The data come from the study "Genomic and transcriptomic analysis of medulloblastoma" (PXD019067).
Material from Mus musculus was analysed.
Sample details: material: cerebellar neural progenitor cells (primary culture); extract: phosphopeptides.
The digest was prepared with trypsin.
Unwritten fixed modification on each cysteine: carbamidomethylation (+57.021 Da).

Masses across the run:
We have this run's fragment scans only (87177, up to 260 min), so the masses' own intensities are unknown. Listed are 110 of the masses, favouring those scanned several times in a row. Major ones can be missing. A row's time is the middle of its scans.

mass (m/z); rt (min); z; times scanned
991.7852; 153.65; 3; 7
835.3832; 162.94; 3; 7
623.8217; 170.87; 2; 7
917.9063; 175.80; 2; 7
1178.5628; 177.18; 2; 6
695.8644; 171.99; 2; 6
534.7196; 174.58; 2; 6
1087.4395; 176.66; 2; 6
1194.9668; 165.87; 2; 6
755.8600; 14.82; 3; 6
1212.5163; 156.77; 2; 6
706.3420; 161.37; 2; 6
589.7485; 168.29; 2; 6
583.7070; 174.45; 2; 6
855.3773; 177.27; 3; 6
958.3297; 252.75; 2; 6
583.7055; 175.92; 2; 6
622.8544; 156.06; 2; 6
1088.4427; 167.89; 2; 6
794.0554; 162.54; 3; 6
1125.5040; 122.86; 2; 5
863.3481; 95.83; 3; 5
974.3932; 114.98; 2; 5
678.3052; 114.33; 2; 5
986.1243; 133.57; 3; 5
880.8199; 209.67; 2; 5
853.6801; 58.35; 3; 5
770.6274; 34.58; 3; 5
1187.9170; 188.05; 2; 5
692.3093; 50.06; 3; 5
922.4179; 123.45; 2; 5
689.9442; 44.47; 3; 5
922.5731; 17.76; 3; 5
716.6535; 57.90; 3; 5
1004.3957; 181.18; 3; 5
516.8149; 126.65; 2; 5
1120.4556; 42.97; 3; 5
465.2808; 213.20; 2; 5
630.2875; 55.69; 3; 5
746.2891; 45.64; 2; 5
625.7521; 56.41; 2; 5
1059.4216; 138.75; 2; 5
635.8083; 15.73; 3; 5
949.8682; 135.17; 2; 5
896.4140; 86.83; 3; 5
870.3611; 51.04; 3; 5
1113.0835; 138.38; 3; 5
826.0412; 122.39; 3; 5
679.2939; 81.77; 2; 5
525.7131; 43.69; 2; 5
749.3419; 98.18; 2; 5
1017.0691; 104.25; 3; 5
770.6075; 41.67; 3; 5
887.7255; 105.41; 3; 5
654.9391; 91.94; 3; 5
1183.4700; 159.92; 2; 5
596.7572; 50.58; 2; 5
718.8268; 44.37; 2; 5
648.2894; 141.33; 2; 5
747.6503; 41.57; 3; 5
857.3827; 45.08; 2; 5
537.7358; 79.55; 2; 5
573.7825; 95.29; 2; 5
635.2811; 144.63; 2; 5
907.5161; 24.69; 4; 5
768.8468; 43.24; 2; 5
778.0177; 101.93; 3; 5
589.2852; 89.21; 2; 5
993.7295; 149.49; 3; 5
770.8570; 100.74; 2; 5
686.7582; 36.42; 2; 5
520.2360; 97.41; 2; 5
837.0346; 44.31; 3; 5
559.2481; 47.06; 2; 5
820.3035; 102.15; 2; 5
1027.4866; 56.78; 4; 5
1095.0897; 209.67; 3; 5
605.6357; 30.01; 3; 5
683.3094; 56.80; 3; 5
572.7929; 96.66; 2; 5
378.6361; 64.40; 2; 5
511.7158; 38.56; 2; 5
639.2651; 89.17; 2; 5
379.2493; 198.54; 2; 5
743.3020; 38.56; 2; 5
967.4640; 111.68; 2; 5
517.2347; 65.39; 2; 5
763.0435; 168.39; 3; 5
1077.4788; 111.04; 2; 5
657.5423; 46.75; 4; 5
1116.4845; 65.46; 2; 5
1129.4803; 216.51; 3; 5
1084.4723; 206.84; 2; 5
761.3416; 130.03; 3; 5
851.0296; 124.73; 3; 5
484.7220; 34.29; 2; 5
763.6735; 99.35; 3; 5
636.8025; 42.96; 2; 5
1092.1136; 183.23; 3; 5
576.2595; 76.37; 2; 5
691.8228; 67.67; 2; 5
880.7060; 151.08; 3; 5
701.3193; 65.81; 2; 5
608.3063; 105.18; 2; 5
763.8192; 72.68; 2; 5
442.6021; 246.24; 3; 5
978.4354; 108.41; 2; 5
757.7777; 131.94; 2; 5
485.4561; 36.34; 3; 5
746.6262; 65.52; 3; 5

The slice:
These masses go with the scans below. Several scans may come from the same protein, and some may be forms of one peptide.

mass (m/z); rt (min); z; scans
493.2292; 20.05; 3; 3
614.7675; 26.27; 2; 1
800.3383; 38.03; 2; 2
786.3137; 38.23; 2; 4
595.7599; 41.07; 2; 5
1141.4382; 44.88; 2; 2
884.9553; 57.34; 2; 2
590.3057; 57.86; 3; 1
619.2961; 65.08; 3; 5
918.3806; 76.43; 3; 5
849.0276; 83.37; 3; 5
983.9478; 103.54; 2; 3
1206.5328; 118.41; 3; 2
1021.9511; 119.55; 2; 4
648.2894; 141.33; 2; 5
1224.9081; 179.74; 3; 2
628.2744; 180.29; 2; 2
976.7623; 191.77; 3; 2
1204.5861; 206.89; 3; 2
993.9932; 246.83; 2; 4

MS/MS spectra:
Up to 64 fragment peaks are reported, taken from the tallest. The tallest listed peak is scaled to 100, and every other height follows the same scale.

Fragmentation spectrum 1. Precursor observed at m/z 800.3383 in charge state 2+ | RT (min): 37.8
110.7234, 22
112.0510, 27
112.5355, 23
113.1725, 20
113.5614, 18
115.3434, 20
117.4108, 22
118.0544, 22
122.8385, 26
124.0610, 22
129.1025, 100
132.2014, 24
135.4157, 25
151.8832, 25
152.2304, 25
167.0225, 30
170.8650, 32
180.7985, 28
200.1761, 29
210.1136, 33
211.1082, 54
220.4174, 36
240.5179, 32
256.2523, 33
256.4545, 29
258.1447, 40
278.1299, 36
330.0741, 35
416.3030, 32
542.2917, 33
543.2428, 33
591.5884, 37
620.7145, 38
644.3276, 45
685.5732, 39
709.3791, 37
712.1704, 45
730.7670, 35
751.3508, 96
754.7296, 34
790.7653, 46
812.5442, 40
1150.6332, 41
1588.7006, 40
Putative peptide: not identified

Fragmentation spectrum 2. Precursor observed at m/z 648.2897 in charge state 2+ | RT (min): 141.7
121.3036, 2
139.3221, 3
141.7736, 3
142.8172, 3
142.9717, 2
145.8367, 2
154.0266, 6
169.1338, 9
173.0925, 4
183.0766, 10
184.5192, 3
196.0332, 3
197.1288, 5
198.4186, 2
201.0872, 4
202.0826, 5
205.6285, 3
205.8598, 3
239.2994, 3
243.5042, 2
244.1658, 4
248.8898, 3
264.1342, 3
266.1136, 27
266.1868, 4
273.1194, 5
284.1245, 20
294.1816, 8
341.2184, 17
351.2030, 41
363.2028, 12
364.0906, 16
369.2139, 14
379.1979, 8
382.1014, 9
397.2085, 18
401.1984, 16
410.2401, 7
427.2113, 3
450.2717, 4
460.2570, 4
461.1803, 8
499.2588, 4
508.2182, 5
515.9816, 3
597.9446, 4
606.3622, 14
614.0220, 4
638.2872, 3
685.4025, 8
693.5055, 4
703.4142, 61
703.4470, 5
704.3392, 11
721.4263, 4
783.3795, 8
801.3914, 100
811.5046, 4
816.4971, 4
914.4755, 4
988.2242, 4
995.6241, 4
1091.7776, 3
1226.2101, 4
Putative peptide: EAT(ph)LPPVS(ph)PPK
Conf.: high, 99%
Source protein: Eukaryotic translation initiation factor 4 gamma 1 (Eif4g1, Q6NZJ6)
Peak assignments: 244.1658 = y2 | 341.2184 = y3 | 508.2182 = y4 | 704.3392 = y6 | 801.3914 = y7 | 401.1984 = y7++ | 914.4755 = y8 | 201.0872 = b2 | 382.1014 = b3 | 410.2401 = y4-H3PO4 | 606.3622 = y6-H3PO4 | 703.4142 = y7-H3PO4 | 783.3795 = y7-H2O | 816.4971 = y8-H3PO4 | 499.2588 = y9-H3PO4++ | 183.0766 = b2-H2O | 284.1245 = b3-H3PO4 | 364.0906 = b3-H2O | 397.2085 = b4-H3PO4 | 173.0925 = a2 | 169.1338 = int(PV-CO) | 197.1288 = int(PV) | 294.1816 = int(PPV) | 461.1803 = int(PPVS(ph))

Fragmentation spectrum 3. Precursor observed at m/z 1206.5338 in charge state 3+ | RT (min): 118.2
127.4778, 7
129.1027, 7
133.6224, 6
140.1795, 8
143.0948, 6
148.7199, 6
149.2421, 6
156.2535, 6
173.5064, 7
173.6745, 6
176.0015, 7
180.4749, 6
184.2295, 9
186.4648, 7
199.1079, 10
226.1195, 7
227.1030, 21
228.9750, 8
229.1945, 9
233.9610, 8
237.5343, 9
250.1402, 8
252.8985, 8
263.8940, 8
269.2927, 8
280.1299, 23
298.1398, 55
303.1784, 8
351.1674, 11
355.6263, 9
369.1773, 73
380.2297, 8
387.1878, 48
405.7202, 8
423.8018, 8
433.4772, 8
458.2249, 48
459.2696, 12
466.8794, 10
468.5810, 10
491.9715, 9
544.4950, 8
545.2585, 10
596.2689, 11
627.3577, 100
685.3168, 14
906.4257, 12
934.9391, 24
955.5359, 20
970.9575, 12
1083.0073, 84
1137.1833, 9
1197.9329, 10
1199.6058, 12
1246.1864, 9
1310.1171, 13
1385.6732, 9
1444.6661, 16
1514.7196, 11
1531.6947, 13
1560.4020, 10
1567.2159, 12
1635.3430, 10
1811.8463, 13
Putative peptide: (ac)-ATTAASSAS(ph)EPEVEPQAGPEAEGEEDEAKPAGVQR
Conf.: medium, 80%
Competing matches: (ac)-ATTAASS(ph)ASEPEVEPQAGPEAEGEEDEAKPAGVQR (very low, 10%)
The peaks do not settle the modification site.
Source protein: Spliceosome associated factor 3, U4/U6 recycling protein (Sart3, Q9JLI8)
Peak assignments under the best match: 303.1784 = y2 | 459.2696 = y4 | 627.3577 = y6 | 955.5359 = y9 | 1199.6058 = y11 | 1385.6732 = y13 | 1514.7196 = y14 | 1811.8463 = y17 | 906.4257 = y17++ | 934.9391 = y18++ | 1083.0073 = y21++ | 1310.1171 = y25++ | 387.1878 = b4 | 458.2249 = b5 | 545.2585 = b6 | 1444.6661 = y28-H3PO4++ | 1531.6947 = y30-H3PO4++ | 1567.2159 = y31-H3PO4++ | 298.1398 = b3-H2O | 369.1773 = b4-H2O | 685.3168 = b8-H2O | 199.1079 = int(EP-CO) | 226.1195 = int(PQ) | 227.1030 = int(EP)

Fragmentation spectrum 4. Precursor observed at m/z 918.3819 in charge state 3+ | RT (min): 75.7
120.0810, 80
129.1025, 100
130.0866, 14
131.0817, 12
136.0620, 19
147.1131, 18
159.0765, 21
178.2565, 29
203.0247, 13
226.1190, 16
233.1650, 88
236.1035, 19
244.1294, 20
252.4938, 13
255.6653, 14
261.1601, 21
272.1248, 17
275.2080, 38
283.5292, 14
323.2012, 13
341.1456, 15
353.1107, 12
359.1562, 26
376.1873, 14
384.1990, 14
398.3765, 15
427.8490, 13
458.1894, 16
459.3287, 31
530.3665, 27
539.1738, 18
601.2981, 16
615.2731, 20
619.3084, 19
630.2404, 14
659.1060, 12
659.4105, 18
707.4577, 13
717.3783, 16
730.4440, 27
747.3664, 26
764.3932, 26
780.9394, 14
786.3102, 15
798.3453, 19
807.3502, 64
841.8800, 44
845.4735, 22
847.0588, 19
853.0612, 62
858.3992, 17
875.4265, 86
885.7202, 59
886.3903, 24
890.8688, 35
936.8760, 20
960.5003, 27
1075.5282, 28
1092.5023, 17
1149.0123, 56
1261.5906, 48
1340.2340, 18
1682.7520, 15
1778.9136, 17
Putative peptide: FIDKDQQPS(ph)GS(ph)EGEDDDAEAALKK
Conf.: high, 99%
Source protein: THUMP domain-containing protein 1 (Thumpd1, Q99J36)
Peak assignments: 147.1131 = y1 | 275.2080 = y2 | 459.3287 = y4 | 530.3665 = y5 | 659.4105 = y6 | 730.4440 = y7 | 845.4735 = y8 | 960.5003 = y9 | 1075.5282 = y10 | 1261.5906 = y12 | 261.1601 = b2 | 376.1873 = b3 | 619.3084 = b5 | 747.3664 = b6 | 875.4265 = b7 | 129.1025 = y1-H2O | 130.0866 = y1-NH3 | 890.8688 = y17-H3PO4++ | 244.1294 = b4-NH3++ | 601.2981 = b5-H2O | 858.3992 = b7-NH3 | 233.1650 = a2 | 885.7202 = precursor-H3PO4+++ | 226.1190 = int(QP) | 272.1248 = int(AEA) | 359.1562 = int(DKD) | 120.0810 = F immonium

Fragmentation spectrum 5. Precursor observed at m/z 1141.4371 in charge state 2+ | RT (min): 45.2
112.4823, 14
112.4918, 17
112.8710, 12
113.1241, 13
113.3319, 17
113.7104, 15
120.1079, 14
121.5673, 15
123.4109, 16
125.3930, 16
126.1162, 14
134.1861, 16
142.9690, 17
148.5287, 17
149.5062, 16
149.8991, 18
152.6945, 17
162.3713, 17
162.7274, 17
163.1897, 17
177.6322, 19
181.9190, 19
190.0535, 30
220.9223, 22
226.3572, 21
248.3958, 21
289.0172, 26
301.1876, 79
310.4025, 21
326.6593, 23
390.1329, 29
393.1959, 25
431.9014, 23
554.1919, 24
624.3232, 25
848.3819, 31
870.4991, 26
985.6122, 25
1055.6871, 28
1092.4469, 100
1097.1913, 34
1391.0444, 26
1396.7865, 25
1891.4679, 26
Putative peptide: (ac)-M(ox)EANGSPGTSGSANDS(ph)QHDPGK
Conf.: low, 40%
Competing matches: (ac)-M(ox)EANGSPGTSGS(ph)ANDSQHDPGK (very low, 10%)
The peaks do not settle the modification site.
Source protein: RNA-binding protein Musashi homolog 2 (Msi2, Q920Q6), if the peptide is right
Peak assignments under the best match: 301.1876 = y3 | 190.0535 = b1 | 390.1329 = b3 | 1092.4469 = precursor-H3PO4++

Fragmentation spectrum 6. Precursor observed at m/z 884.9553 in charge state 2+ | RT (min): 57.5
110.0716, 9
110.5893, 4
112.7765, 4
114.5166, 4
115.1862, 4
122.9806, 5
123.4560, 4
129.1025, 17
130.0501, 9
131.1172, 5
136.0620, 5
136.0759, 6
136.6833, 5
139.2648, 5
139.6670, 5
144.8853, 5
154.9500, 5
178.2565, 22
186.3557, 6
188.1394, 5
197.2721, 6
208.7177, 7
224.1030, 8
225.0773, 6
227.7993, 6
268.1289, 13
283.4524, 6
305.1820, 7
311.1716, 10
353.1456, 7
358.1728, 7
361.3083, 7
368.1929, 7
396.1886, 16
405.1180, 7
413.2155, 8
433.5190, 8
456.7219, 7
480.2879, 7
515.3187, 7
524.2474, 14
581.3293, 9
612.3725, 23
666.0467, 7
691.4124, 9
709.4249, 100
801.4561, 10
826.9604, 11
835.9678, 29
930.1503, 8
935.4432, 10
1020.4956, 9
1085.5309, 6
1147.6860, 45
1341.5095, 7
Putative peptide: S(ph)PTGAQPAAAKPPPLSAK
Conf.: fairly high, 90%
Source protein: Interferon regulatory factor 2-binding protein 2 (Irf2bp2, E9Q1P8)
Peak assignments: 305.1820 = y3 | 515.3187 = y5 | 612.3725 = y6 | 709.4249 = y7 | 1147.6860 = y12 | 801.4561 = y17++ | 129.1025 = y1-H2O | 691.4124 = y7-H2O | 268.1289 = b3-H3PO4 | 405.1180 = b4-H2O | 396.1886 = b5-H3PO4 | 524.2474 = b6-H3PO4 | 835.9678 = precursor-H3PO4++ | 311.1716 = int(PAAA) | 358.1728 = int(TGAQ) | 368.1929 = int(AQPA)

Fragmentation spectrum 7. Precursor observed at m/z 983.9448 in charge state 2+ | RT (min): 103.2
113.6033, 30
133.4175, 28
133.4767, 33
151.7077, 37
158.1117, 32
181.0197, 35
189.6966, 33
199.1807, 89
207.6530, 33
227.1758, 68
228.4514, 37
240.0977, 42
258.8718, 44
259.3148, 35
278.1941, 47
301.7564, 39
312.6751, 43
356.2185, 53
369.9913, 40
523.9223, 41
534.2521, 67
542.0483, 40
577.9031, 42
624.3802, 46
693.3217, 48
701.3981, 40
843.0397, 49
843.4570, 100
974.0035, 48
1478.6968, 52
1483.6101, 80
Putative peptide: IIEQPECSS(ph)PVIETER
Conf.: medium, 70%
Competing matches: IIEQPECS(ph)SPVIETER (very low, 20%)
The peaks do not settle the modification site.
Source protein: AP-4 complex subunit epsilon-1 (Ap4e1, Q80V94)
Peak assignments under the best match: 534.2521 = y4 | 843.4570 = y7 | 1483.6101 = y12 | 227.1758 = b2 | 356.2185 = b3 | 693.3217 = y12-H3PO4++ | 199.1807 = a2

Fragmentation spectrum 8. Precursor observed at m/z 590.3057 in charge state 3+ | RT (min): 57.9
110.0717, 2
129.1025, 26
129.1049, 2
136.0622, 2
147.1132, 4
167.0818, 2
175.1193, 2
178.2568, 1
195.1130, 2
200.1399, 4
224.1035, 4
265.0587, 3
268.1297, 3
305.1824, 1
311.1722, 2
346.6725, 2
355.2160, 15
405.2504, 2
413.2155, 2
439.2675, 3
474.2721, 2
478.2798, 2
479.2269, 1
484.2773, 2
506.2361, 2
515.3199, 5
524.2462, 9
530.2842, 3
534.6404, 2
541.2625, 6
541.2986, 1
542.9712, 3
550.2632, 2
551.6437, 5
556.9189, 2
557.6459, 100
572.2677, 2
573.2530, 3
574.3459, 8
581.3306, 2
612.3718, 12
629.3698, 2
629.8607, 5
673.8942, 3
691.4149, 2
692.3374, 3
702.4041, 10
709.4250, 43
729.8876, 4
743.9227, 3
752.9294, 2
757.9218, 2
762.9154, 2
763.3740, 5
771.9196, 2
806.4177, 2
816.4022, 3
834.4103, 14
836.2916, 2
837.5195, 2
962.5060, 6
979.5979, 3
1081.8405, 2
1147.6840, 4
The same neutral mass as scan 6, at another charge and at about the same time. Shared peaks include that scan's y3, y5, y6, y7 and y12.
Putative peptide: S(ph)PTGAQPAAAKPPPLSAK
Conf.: high, 99%
Source protein: Interferon regulatory factor 2-binding protein 2 (Irf2bp2, E9Q1P8)
Peak assignments: 147.1132 = y1 | 305.1824 = y3 | 515.3199 = y5 | 612.3718 = y6 | 709.4250 = y7 | 355.2160 = y7++ | 837.5195 = y8 | 979.5979 = y10 | 1147.6840 = y12 | 574.3459 = y12++ | 673.8942 = y14++ | 702.4041 = y15++ | 752.9294 = y16++ | 534.6404 = y17+++ | 265.0587 = b2 | 129.1025 = y1-H2O | 200.1399 = y2-H2O | 691.4149 = y7-H2O | 629.3698 = y13-H2O++ | 629.8607 = y13-NH3++ | 743.9227 = y16-H2O++ | 167.0818 = b2-H3PO4 | 268.1297 = b3-H3PO4 | 524.2462 = b6-H3PO4 | 692.3374 = b8-H3PO4 | 763.3740 = b9-H3PO4 | 834.4103 = b10-H3PO4 | 962.5060 = b11-H3PO4 | 530.2842 = b12-H3PO4++ | 762.9154 = b17-H3PO4++ | 557.6459 = precursor-H3PO4+++ | 195.1130 = int(PP) | 311.1722 = int(PAAA) | 405.2504 = int(PPPL) | 439.2675 = int(PAAAK)

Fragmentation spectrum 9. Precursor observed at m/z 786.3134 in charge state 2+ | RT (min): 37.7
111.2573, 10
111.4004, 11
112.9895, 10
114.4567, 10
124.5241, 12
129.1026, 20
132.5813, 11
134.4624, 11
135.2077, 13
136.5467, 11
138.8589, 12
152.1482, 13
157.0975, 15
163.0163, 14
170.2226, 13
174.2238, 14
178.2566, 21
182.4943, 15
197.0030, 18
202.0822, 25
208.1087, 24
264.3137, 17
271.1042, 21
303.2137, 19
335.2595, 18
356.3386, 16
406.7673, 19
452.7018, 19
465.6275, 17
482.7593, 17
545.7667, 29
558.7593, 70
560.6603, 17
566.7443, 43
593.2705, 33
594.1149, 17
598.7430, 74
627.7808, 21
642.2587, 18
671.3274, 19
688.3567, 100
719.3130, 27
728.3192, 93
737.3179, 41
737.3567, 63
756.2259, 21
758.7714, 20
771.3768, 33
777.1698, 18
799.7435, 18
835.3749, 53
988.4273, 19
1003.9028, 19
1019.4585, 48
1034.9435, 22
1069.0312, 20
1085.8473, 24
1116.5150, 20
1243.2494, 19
Putative peptide: NSSS(ph)PPSPSSM(ox)NQR
Conf.: fairly high, 90%
Source protein: Interferon regulatory factor 2-binding protein 2 (Irf2bp2, E9Q1P8)
Peak assignments: 835.3749 = y7 | 1019.4585 = y9 | 1116.5150 = y10 | 558.7593 = y10++ | 642.2587 = y11++ | 202.0822 = b2 | 771.3768 = y7-CH4SO | 452.7018 = y8-H2O++ | 593.2705 = y11-H3PO4++ | 271.1042 = b3-H2O | 737.3179 = precursor-H3PO4++

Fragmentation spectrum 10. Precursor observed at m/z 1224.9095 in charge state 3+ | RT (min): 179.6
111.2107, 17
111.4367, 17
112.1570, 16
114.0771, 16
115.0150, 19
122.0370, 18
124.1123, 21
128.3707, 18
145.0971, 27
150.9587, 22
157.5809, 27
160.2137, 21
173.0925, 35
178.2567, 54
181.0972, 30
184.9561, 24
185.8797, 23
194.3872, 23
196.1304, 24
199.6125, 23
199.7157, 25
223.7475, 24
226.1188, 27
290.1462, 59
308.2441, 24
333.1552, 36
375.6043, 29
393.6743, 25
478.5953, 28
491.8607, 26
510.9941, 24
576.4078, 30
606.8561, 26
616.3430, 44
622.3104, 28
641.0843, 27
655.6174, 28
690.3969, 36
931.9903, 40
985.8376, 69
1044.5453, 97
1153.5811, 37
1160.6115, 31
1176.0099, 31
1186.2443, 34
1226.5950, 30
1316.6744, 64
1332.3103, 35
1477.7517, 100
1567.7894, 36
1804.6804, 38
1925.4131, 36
Putative peptide: TAST(ph)PT(ph)PPQTGGSLEPQPNGESPQVAVIIRPDDR
Conf.: low, 40%
Competing matches: TAS(ph)TPT(ph)PPQTGGSLEPQPNGESPQVAVIIRPDDR (very low, 10%); TAS(ph)T(ph)PTPPQTGGSLEPQPNGESPQVAVIIRPDDR (very low, 5%)
The peaks do not settle the modification site.
Source protein: Eukaryotic translation initiation factor 4 gamma 1 (Eif4g1, Q6NZJ6), if the peptide is right
Peak assignments under the best match: 290.1462 = y2 | 931.9903 = y17++ | 1044.5453 = y19++ | 1316.6744 = y25++ | 1477.7517 = y28++ | 173.0925 = b2 | 1567.7894 = y30-H3PO4++ | 145.0971 = a2

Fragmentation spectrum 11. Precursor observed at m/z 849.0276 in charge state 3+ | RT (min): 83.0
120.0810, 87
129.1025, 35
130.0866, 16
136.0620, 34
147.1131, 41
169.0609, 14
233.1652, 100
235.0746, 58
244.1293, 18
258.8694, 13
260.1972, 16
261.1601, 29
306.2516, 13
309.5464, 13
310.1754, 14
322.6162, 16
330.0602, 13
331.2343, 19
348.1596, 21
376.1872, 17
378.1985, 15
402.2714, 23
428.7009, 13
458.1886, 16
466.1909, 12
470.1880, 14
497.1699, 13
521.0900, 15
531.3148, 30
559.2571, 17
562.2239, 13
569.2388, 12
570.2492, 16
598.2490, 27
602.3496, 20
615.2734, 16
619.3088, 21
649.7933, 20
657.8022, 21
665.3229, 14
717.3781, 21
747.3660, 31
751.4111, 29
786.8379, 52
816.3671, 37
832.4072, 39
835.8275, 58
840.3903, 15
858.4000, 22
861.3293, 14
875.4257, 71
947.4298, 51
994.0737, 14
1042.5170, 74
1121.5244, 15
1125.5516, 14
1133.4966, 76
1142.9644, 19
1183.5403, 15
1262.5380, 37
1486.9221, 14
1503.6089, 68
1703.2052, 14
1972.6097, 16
Compared with scan 4, the neutral mass is about 208.06 Da lighter. Recurring here: scan 4's b2, b3, b5, b6, b7 and y1.
Putative peptide: FIDKDQQPS(ph)GSEGEDDDAEAALK
Conf.: medium, 75%
Competing matches: FIDKDQQPSGS(ph)EGEDDDAEAALK (very low, 20%)
The peaks do not settle the modification site.
Source protein: THUMP domain-containing protein 1 (Thumpd1, Q99J36)
Peak assignments under the best match: 147.1131 = y1 | 260.1972 = y2 | 331.2343 = y3 | 402.2714 = y4 | 531.3148 = y5 | 602.3496 = y6 | 717.3781 = y7 | 832.4072 = y8 | 947.4298 = y9 | 1133.4966 = y11 | 1262.5380 = y12 | 835.8275 = y16++ | 1142.9644 = y21++ | 261.1601 = b2 | 376.1872 = b3 | 619.3088 = b5 | 747.3660 = b6 | 875.4257 = b7 | 129.1025 = y1-H2O | 130.0866 = y1-NH3 | 786.8379 = y16-H3PO4++ | 244.1293 = b4-NH3++ | 858.4000 = b7-NH3 | 657.8022 = b12-H3PO4++ | 233.1652 = a2 | 816.3671 = precursor-H3PO4+++ | 120.0810 = F immonium

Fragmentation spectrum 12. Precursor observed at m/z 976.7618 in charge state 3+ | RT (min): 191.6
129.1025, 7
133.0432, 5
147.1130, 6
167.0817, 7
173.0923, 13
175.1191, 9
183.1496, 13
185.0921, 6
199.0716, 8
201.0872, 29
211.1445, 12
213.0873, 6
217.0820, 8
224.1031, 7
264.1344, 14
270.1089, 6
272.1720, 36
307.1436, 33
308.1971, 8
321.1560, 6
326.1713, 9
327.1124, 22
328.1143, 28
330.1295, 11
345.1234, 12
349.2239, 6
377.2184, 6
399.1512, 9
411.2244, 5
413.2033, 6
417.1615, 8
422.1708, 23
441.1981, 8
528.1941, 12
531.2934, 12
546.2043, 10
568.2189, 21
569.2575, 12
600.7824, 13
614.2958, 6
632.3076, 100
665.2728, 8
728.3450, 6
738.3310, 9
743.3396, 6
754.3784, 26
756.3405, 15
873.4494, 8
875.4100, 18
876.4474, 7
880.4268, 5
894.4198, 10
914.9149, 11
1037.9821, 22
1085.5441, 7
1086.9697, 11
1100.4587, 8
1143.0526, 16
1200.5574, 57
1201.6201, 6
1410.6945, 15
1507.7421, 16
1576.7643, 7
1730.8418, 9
Putative peptide: AEESEPLPSCPGS(ph)PPLPDDLQPLDCK
Conf.: high, 99%
Source protein: STAGA complex 65 subunit gamma (Supt7l, Q9CZV5)
Peak assignments: 147.1130 = y1 | 307.1436 = y2 | 422.1708 = y3 | 632.3076 = y5 | 873.4494 = y7 | 1200.5574 = y10 | 600.7824 = y10++ | 1410.6945 = y12 | 1507.7421 = y13 | 754.3784 = y13++ | 914.9149 = y16++ | 1086.9697 = y19++ | 201.0872 = b2 | 330.1295 = b3 | 417.1615 = b4 | 546.2043 = b5 | 756.3405 = b7 | 1100.4587 = b10 | 129.1025 = y1-H2O | 614.2958 = y5-H2O | 743.3396 = y6-NH3 | 1576.7643 = y14-H3PO4 | 1730.8418 = y16-H3PO4 | 1037.9821 = y19-H3PO4++ | 1143.0526 = y21-H3PO4++ | 399.1512 = b4-H2O | 528.1941 = b5-H2O | 738.3310 = b7-H2O | 173.0923 = a2 | 728.3450 = a7 | 167.0817 = int(PS-H2O) | 183.1496 = int(PL-CO) | 185.0921 = int(PS) | 199.0716 = int(ES-H2O) | 211.1445 = int(PL) | 213.0873 = int(PD) | 217.0820 = int(ES) | 308.1971 = int(PLP) | 326.1713 = int(LPD) | 327.1124 = int(PSC-H2O) | 328.1143 = int(PDD) | 345.1234 = int(PSC) | 441.1981 = int(LPDD) | 569.2575 = int(PDDLQ) | 133.0432 = C(cam) immonium

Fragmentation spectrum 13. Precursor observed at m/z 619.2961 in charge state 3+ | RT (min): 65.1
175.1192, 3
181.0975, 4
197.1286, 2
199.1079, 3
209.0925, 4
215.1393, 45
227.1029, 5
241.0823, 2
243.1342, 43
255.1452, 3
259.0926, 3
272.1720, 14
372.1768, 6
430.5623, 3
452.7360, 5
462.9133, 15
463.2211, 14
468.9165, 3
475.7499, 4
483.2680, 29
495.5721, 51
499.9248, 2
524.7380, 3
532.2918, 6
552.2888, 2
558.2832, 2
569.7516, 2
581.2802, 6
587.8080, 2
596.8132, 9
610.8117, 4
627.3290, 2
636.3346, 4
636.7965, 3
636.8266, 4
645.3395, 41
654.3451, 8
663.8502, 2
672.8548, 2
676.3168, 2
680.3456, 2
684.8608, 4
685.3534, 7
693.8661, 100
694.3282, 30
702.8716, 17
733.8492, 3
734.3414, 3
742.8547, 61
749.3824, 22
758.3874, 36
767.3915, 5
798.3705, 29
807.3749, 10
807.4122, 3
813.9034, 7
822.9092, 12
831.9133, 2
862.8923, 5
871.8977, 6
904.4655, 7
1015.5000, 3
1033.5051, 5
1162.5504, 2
Putative peptide: LEEPPELNRQS(ph)PNPR
Conf.: high, 99%
Source protein: Interferon regulatory factor 2-binding protein 2 (Irf2bp2, E9Q1P8)
Peak assignments: 175.1192 = y1 | 272.1720 = y2 | 483.2680 = y4 | 524.7380 = y8++ | 581.2802 = y9++ | 694.3282 = y11++ | 742.8547 = y12++ | 495.5721 = y12+++ | 807.3749 = y13++ | 871.8977 = y14++ | 243.1342 = b2 | 372.1768 = b3 | 255.1452 = y2-NH3 | 552.2888 = y5-H3PO4 | 680.3456 = y6-H3PO4 | 475.7499 = y8-H3PO4++ | 532.2918 = y9-H3PO4++ | 596.8132 = y10-H3PO4++ | 636.7965 = y10-H2O++ | 645.3395 = y11-H3PO4++ | 693.8661 = y12-H3PO4++ | 733.8492 = y12-H2O++ | 734.3414 = y12-NH3++ | 758.3874 = y13-H3PO4++ | 798.3705 = y13-H2O++ | 822.9092 = y14-H3PO4++ | 862.8923 = y14-H2O++ | 215.1393 = a2 | 199.1079 = int(EP-CO) | 209.0925 = int(EP-H2O) | 227.1029 = int(EP) | 241.0823 = int(EE-H2O) | 259.0926 = int(EE)

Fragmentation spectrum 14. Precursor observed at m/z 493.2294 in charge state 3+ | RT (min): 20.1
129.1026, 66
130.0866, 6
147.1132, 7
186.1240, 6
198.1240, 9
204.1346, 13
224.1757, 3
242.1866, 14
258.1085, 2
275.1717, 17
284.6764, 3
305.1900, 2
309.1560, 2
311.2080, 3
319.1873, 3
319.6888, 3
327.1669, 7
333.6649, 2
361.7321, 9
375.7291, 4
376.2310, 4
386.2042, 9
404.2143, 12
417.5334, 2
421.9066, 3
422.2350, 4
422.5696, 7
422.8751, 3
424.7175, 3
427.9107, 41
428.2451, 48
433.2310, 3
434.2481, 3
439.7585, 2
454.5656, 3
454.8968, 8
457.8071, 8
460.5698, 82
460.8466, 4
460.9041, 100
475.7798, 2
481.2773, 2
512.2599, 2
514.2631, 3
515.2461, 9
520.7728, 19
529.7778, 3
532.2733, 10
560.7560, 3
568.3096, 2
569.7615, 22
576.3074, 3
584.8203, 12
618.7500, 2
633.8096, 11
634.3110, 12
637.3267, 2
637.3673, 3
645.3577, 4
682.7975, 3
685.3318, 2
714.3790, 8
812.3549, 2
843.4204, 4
Putative peptide: LKS(ph)KES(ph)LQEAGK
Conf.: high, 99%
Source protein: Monocarboxylate transporter 1 (Slc16a1, P53986)
Peak assignments: 147.1132 = y1 | 204.1346 = y2 | 275.1717 = y3 | 404.2143 = y4 | 532.2733 = y5 | 645.3577 = y6 | 812.3549 = y7 | 618.7500 = y10++ | 682.7975 = y11++ | 242.1866 = b2 | 333.6649 = b5++ | 129.1026 = y1-H2O | 130.0866 = y1-NH3 | 186.1240 = y2-H2O | 386.2042 = y4-H2O | 514.2631 = y5-H2O | 515.2461 = y5-NH3 | 714.3790 = y7-H3PO4 | 843.4204 = y8-H3PO4 | 569.7615 = y10-H3PO4++ | 633.8096 = y11-H3PO4++ | 224.1757 = b2-H2O | 311.2080 = b3-H3PO4 | 284.6764 = b5-H3PO4++ | 424.7175 = b7-H3PO4++ | 460.5698 = precursor-H3PO4+++ | 258.1085 = int(EAG) | 460.9041 = precursor-H3PO4+++ isotope | 634.3110 = y11-H3PO4++ isotope

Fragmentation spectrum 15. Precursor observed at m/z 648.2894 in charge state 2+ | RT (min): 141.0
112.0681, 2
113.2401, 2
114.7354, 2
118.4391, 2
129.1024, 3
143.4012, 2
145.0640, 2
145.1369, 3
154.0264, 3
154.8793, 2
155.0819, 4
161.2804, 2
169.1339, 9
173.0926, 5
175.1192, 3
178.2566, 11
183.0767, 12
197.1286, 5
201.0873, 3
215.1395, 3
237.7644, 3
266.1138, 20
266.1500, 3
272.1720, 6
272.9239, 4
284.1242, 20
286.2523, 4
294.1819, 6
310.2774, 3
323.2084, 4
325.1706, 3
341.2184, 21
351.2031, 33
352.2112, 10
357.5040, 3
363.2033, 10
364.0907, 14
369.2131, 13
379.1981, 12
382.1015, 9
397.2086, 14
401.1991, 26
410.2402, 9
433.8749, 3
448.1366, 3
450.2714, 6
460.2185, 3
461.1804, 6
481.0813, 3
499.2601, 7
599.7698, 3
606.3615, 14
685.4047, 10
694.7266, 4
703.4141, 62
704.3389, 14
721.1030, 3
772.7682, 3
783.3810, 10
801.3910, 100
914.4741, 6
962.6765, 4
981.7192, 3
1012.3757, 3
Same precursor as scan 2. Recurring here: that scan's b2, b3, y3, y6, y7, y7++ and y8.
Putative peptide: EAT(ph)LPPVS(ph)PPK
Conf.: high, 99%
Source protein: Eukaryotic translation initiation factor 4 gamma 1 (Eif4g1, Q6NZJ6)
Peak assignments: 341.2184 = y3 | 704.3389 = y6 | 801.3910 = y7 | 401.1991 = y7++ | 914.4741 = y8 | 201.0873 = b2 | 382.1015 = b3 | 129.1024 = y1-H2O | 323.2084 = y3-H2O | 410.2402 = y4-H3PO4 | 606.3615 = y6-H3PO4 | 703.4141 = y7-H3PO4 | 783.3810 = y7-H2O | 352.2112 = y7-H3PO4++ | 499.2601 = y9-H3PO4++ | 183.0767 = b2-H2O | 284.1242 = b3-H3PO4 | 364.0907 = b3-H2O | 397.2086 = b4-H3PO4 | 173.0926 = a2 | 169.1339 = int(PV-CO) | 197.1286 = int(PV) | 294.1819 = int(PPV) | 461.1804 = int(PPVS(ph))

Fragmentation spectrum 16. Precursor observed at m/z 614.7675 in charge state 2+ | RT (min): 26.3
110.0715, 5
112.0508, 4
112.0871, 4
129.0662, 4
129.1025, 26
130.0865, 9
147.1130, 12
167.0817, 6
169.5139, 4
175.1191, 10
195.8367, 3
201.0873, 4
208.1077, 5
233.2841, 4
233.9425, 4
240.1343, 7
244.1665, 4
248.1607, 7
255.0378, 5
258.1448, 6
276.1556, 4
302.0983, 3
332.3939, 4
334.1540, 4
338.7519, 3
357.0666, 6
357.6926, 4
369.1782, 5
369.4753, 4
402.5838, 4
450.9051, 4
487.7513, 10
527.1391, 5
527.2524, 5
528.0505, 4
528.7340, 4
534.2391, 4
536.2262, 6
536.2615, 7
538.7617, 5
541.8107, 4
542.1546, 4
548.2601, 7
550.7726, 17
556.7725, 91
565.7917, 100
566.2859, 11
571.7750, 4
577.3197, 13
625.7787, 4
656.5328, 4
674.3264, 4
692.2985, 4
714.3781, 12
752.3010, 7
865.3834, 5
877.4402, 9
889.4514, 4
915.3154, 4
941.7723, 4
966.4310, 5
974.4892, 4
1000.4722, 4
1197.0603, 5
Putative peptide: SS(ph)PYHSELTK
Conf.: medium, 65%
Competing matches: S(ph)SPYHSELTK (very low, 35%)
The peaks do not settle the modification site.
Source protein: Protein SREK1IP1 (Srek1ip1, Q4V9W2)
Peak assignments under the best match: 147.1130 = y1 | 248.1607 = y2 | 577.3197 = y5 | 714.3781 = y6 | 357.6926 = y6++ | 877.4402 = y7 | 974.4892 = y8 | 487.7513 = y8++ | 255.0378 = b2 | 129.1025 = y1-H2O | 130.0865 = y1-NH3 | 110.0715 = H immonium

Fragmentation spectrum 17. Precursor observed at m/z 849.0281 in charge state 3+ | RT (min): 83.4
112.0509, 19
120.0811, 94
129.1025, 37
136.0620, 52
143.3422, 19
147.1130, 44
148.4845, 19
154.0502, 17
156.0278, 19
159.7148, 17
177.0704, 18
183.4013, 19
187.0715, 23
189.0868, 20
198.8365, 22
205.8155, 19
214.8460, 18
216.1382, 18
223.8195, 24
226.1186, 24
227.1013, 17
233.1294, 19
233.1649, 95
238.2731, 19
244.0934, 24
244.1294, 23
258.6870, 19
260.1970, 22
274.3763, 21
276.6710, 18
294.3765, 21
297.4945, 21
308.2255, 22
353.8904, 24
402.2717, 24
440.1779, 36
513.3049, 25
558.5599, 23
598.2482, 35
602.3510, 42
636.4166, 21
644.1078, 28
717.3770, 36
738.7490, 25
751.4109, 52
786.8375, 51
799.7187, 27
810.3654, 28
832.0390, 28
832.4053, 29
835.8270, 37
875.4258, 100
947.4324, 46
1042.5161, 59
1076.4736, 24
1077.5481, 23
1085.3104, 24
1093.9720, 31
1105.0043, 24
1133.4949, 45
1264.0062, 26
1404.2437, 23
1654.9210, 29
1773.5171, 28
Putative peptide: FIDKDQQPSGS(ph)EGEDDDAEAALK
Conf.: low, 50%
Competing matches: FIDKDQQPS(ph)GSEGEDDDAEAALK (low, 45%)
The peaks do not settle the modification site.
Source protein: THUMP domain-containing protein 1 (Thumpd1, Q99J36)
Peak assignments under the best match: 147.1130 = y1 | 260.1970 = y2 | 402.2717 = y4 | 602.3510 = y6 | 717.3770 = y7 | 832.4053 = y8 | 947.4324 = y9 | 1076.4736 = y10 | 1133.4949 = y11 | 835.8270 = y16++ | 875.4258 = b7 | 129.1025 = y1-H2O | 513.3049 = y5-H2O | 786.8375 = y16-H3PO4++ | 1093.9720 = y21-H3PO4++ | 244.1294 = b4-NH3++ | 233.1649 = a2 | 120.0811 = F immonium

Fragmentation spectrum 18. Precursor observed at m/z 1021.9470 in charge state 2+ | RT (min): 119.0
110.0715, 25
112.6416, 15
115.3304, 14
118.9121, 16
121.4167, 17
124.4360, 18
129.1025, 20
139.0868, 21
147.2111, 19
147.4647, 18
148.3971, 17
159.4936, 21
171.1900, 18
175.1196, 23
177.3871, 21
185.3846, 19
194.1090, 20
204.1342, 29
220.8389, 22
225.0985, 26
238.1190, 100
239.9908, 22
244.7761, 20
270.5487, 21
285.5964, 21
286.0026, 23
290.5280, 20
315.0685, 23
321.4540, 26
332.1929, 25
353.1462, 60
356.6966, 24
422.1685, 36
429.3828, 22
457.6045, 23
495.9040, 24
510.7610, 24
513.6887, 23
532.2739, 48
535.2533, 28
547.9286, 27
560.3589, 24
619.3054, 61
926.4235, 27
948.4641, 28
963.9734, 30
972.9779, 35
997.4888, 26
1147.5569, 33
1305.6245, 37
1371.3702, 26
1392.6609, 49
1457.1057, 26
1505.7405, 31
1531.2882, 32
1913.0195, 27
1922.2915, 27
Putative peptide: S(ph)PADSLSSAAGASELSAEGAGK
Conf.: high, 99%
Source protein: Interferon regulatory factor 2-binding protein 2 (Irf2bp2, E9Q1P8)
Peak assignments: 204.1342 = y2 | 332.1929 = y4 | 532.2739 = y6 | 619.3054 = y7 | 948.4641 = y10 | 1147.5569 = y13 | 1305.6245 = y15 | 1392.6609 = y16 | 1505.7405 = y17 | 129.1025 = y1-H2O | 238.1190 = b3-H3PO4 | 353.1462 = b4-H3PO4 | 926.4235 = b11-H3PO4

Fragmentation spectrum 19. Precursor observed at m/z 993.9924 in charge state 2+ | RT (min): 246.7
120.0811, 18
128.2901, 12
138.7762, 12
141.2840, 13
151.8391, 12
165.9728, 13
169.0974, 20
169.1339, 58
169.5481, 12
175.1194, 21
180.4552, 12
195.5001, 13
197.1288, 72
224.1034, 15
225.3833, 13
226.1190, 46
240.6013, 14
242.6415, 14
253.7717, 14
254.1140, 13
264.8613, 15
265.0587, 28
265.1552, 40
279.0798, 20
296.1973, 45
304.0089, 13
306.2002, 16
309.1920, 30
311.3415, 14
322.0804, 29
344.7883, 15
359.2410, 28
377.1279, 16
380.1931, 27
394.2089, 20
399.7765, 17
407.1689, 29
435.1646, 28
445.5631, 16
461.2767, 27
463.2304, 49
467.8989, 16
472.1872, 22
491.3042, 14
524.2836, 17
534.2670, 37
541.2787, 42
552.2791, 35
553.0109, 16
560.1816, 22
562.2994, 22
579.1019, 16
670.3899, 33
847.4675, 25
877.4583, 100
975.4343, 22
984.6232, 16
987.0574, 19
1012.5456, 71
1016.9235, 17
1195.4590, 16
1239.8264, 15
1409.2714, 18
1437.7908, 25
Putative peptide: S(ph)PGLPQPAFPPGQTAPVVF
Conf.: fairly high, 90%
Source protein: Eukaryotic translation initiation factor 4 gamma 1 (Eif4g1, Q6NZJ6)
Peak assignments: 265.1552 = y2 | 461.2767 = y4 | 1012.5456 = y10 | 265.0587 = b2 | 322.0804 = b3 | 435.1646 = b4 | 975.4343 = b9 | 224.1034 = b3-H3PO4 | 562.2994 = b6-H3PO4 | 877.4583 = b9-H3PO4 | 407.1689 = a4 | 296.1973 = int(PVV) | 380.1931 = int(PPGQ) | 394.2089 = int(PQPA) | 541.2787 = int(PQPAF) | 552.2791 = int(PPGQTA) | 120.0811 = F immonium

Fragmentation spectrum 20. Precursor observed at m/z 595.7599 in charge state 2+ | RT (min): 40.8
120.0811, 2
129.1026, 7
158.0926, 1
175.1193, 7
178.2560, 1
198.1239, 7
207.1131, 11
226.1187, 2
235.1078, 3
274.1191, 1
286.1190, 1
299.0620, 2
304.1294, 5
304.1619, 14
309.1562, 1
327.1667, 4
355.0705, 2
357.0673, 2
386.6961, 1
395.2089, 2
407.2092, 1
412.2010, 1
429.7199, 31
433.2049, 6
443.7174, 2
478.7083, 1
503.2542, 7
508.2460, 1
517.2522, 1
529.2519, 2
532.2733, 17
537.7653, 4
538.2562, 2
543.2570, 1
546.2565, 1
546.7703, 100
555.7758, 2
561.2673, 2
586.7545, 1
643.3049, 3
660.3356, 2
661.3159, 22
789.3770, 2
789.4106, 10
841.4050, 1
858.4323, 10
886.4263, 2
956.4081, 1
Putative peptide: SFS(ph)KEVEER
Conf.: high, 99%
Source protein: Eukaryotic translation initiation factor 4 gamma 1 (Eif4g1, Q6NZJ6)
Peak assignments: 175.1193 = y1 | 304.1619 = y2 | 433.2049 = y3 | 532.2733 = y4 | 661.3159 = y5 | 789.4106 = y6 | 395.2089 = y6++ | 956.4081 = y7 | 478.7083 = y7++ | 235.1078 = b2 | 158.0926 = y1-NH3 | 643.3049 = y5-H2O | 386.6961 = y6-NH3++ | 858.4323 = y7-H3PO4 | 429.7199 = y7-H3PO4++ | 503.2542 = y8-H3PO4++ | 304.1294 = b3-H3PO4 | 561.2673 = b5-H3PO4 | 660.3356 = b6-H3PO4 | 789.3770 = b7-H3PO4 | 207.1131 = a2 | 546.7703 = precursor-H3PO4++ | 586.7545 = precursor-H2O++ | 120.0811 = F immonium

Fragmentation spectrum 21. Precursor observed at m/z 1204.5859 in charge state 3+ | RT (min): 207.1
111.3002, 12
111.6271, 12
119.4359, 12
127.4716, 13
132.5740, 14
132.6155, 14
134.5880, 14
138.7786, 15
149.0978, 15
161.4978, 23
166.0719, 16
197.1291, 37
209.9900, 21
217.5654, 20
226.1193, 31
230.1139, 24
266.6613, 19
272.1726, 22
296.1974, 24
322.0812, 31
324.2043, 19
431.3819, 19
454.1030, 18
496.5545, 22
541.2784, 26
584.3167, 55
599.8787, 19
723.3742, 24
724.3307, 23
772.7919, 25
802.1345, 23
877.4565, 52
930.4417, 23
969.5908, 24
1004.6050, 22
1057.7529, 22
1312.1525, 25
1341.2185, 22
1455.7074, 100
Putative peptide: S(ph)PGLPQPAFPPGQTAPVVFSTPQATQMNTPSQPR
Conf.: low, 55%
Source protein: Eukaryotic translation initiation factor 4 gamma 1 (Eif4g1, Q6NZJ6), if the peptide is right
Peak assignments: 272.1726 = y2 | 584.3167 = y5 | 930.4417 = y8 | 1455.7074 = y13 | 322.0812 = b3 | 877.4565 = b9-H3PO4 | 296.1974 = int(PVV) | 541.2784 = int(PQPAF)

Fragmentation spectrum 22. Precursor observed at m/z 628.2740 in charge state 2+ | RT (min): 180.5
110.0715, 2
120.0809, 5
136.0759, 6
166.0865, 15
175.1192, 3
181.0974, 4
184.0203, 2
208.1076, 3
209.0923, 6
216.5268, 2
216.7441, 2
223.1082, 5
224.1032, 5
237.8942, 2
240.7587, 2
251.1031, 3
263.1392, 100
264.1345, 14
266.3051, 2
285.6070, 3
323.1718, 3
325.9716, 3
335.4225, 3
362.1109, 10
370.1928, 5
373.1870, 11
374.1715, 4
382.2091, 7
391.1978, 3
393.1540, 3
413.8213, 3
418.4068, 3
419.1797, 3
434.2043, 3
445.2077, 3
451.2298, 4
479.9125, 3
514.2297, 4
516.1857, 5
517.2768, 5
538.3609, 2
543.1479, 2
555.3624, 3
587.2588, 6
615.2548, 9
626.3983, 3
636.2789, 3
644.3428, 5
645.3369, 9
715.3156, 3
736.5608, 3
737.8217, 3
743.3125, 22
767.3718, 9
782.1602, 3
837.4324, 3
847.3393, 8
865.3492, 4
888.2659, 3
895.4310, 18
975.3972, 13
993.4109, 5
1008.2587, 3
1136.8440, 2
Putative peptide: YSPPS(ph)PGVQPF
Conf.: high, 99%
Source protein: Krueppel-like factor 3 (Klf3, Q60980)
Peak assignments: 166.0865 = y1 | 263.1392 = y2 | 391.1978 = y3 | 644.3428 = y6 | 251.1031 = b2 | 445.2077 = b4 | 865.3492 = b8 | 993.4109 = b9 | 373.1870 = y3-H2O | 374.1715 = y3-NH3 | 514.2297 = b5-H3PO4 | 767.3718 = b8-H3PO4 | 847.3393 = b8-H2O | 895.4310 = b9-H3PO4 | 975.3972 = b9-H2O | 223.1082 = a2 | 362.1109 = int(PPS(ph)) | 382.2091 = int(PGVQ) | 516.1857 = int(PPS(ph)PG) | 615.2548 = int(PPS(ph)PGV) | 120.0809 = F immonium | 136.0759 = Y immonium

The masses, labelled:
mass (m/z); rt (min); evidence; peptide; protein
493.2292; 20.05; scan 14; LKS(ph)KES(ph)LQEAGK; Slc16a1
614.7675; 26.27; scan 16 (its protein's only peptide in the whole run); SS(ph)PYHSELTK (site uncertain); Srek1ip1 (rests on one peptide)
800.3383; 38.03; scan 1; unknown; -
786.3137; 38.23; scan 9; NSSS(ph)PPSPSSM(ox)NQR; Irf2bp2
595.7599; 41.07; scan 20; SFS(ph)KEVEER; Eif4g1
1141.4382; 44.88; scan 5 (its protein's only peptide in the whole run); (ac)-M(ox)EANGSPGTSGSANDS(ph)QHDPGK (only a guess); Msi2, if the peptide is right (rests on one peptide)
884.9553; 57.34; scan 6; S(ph)PTGAQPAAAKPPPLSAK; Irf2bp2
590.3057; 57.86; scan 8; S(ph)PTGAQPAAAKPPPLSAK; Irf2bp2
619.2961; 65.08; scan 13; LEEPPELNRQS(ph)PNPR; Irf2bp2
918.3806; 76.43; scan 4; FIDKDQQPS(ph)GS(ph)EGEDDDAEAALKK; Thumpd1
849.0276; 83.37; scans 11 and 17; FIDKDQQPS(ph)GSEGEDDDAEAALK (site uncertain); Thumpd1
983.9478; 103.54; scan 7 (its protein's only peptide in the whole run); IIEQPECSS(ph)PVIETER (site uncertain); Ap4e1 (rests on one peptide)
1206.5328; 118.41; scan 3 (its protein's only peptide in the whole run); (ac)-ATTAASSAS(ph)EPEVEPQAGPEAEGEEDEAKPAGVQR (site uncertain); Sart3 (rests on one peptide)
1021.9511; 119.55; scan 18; S(ph)PADSLSSAAGASELSAEGAGK; Irf2bp2
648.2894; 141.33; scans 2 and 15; EAT(ph)LPPVS(ph)PPK; Eif4g1
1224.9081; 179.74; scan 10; TAST(ph)PT(ph)PPQTGGSLEPQPNGESPQVAVIIRPDDR (only a guess); Eif4g1, if the peptide is right
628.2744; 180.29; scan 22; YSPPS(ph)PGVQPF; Klf3
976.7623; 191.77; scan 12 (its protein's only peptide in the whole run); AEESEPLPSCPGS(ph)PPLPDDLQPLDCK; Supt7l (rests on one peptide)
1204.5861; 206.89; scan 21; S(ph)PGLPQPAFPPGQTAPVVFSTPQATQMNTPSQPR (uncertain); Eif4g1, if the peptide is right
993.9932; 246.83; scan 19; S(ph)PGLPQPAFPPGQTAPVVF; Eif4g1

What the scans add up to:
- Scans 2, 15, 19 and 20: 3 peptides of Eukaryotic translation initiation factor 4 gamma 1 (Eif4g1, Q6NZJ6). These scans cover residues 15-33, 1187-1195 and 1224-1234 of its 1600 residues. Scans 10 and 21 may belong here too.
- Scans 4, 11 and 17: 2 peptides of THUMP domain-containing protein 1 (Thumpd1, Q99J36). These scans cover residues 78-101 of its 350 residues.
- Scans 6, 8, 9, 13 and 18: 4 peptides of Interferon regulatory factor 2-binding protein 2 (Irf2bp2, E9Q1P8). These scans cover residues 71-88, 159-173, 250-271 and 437-450 of its 570 residues.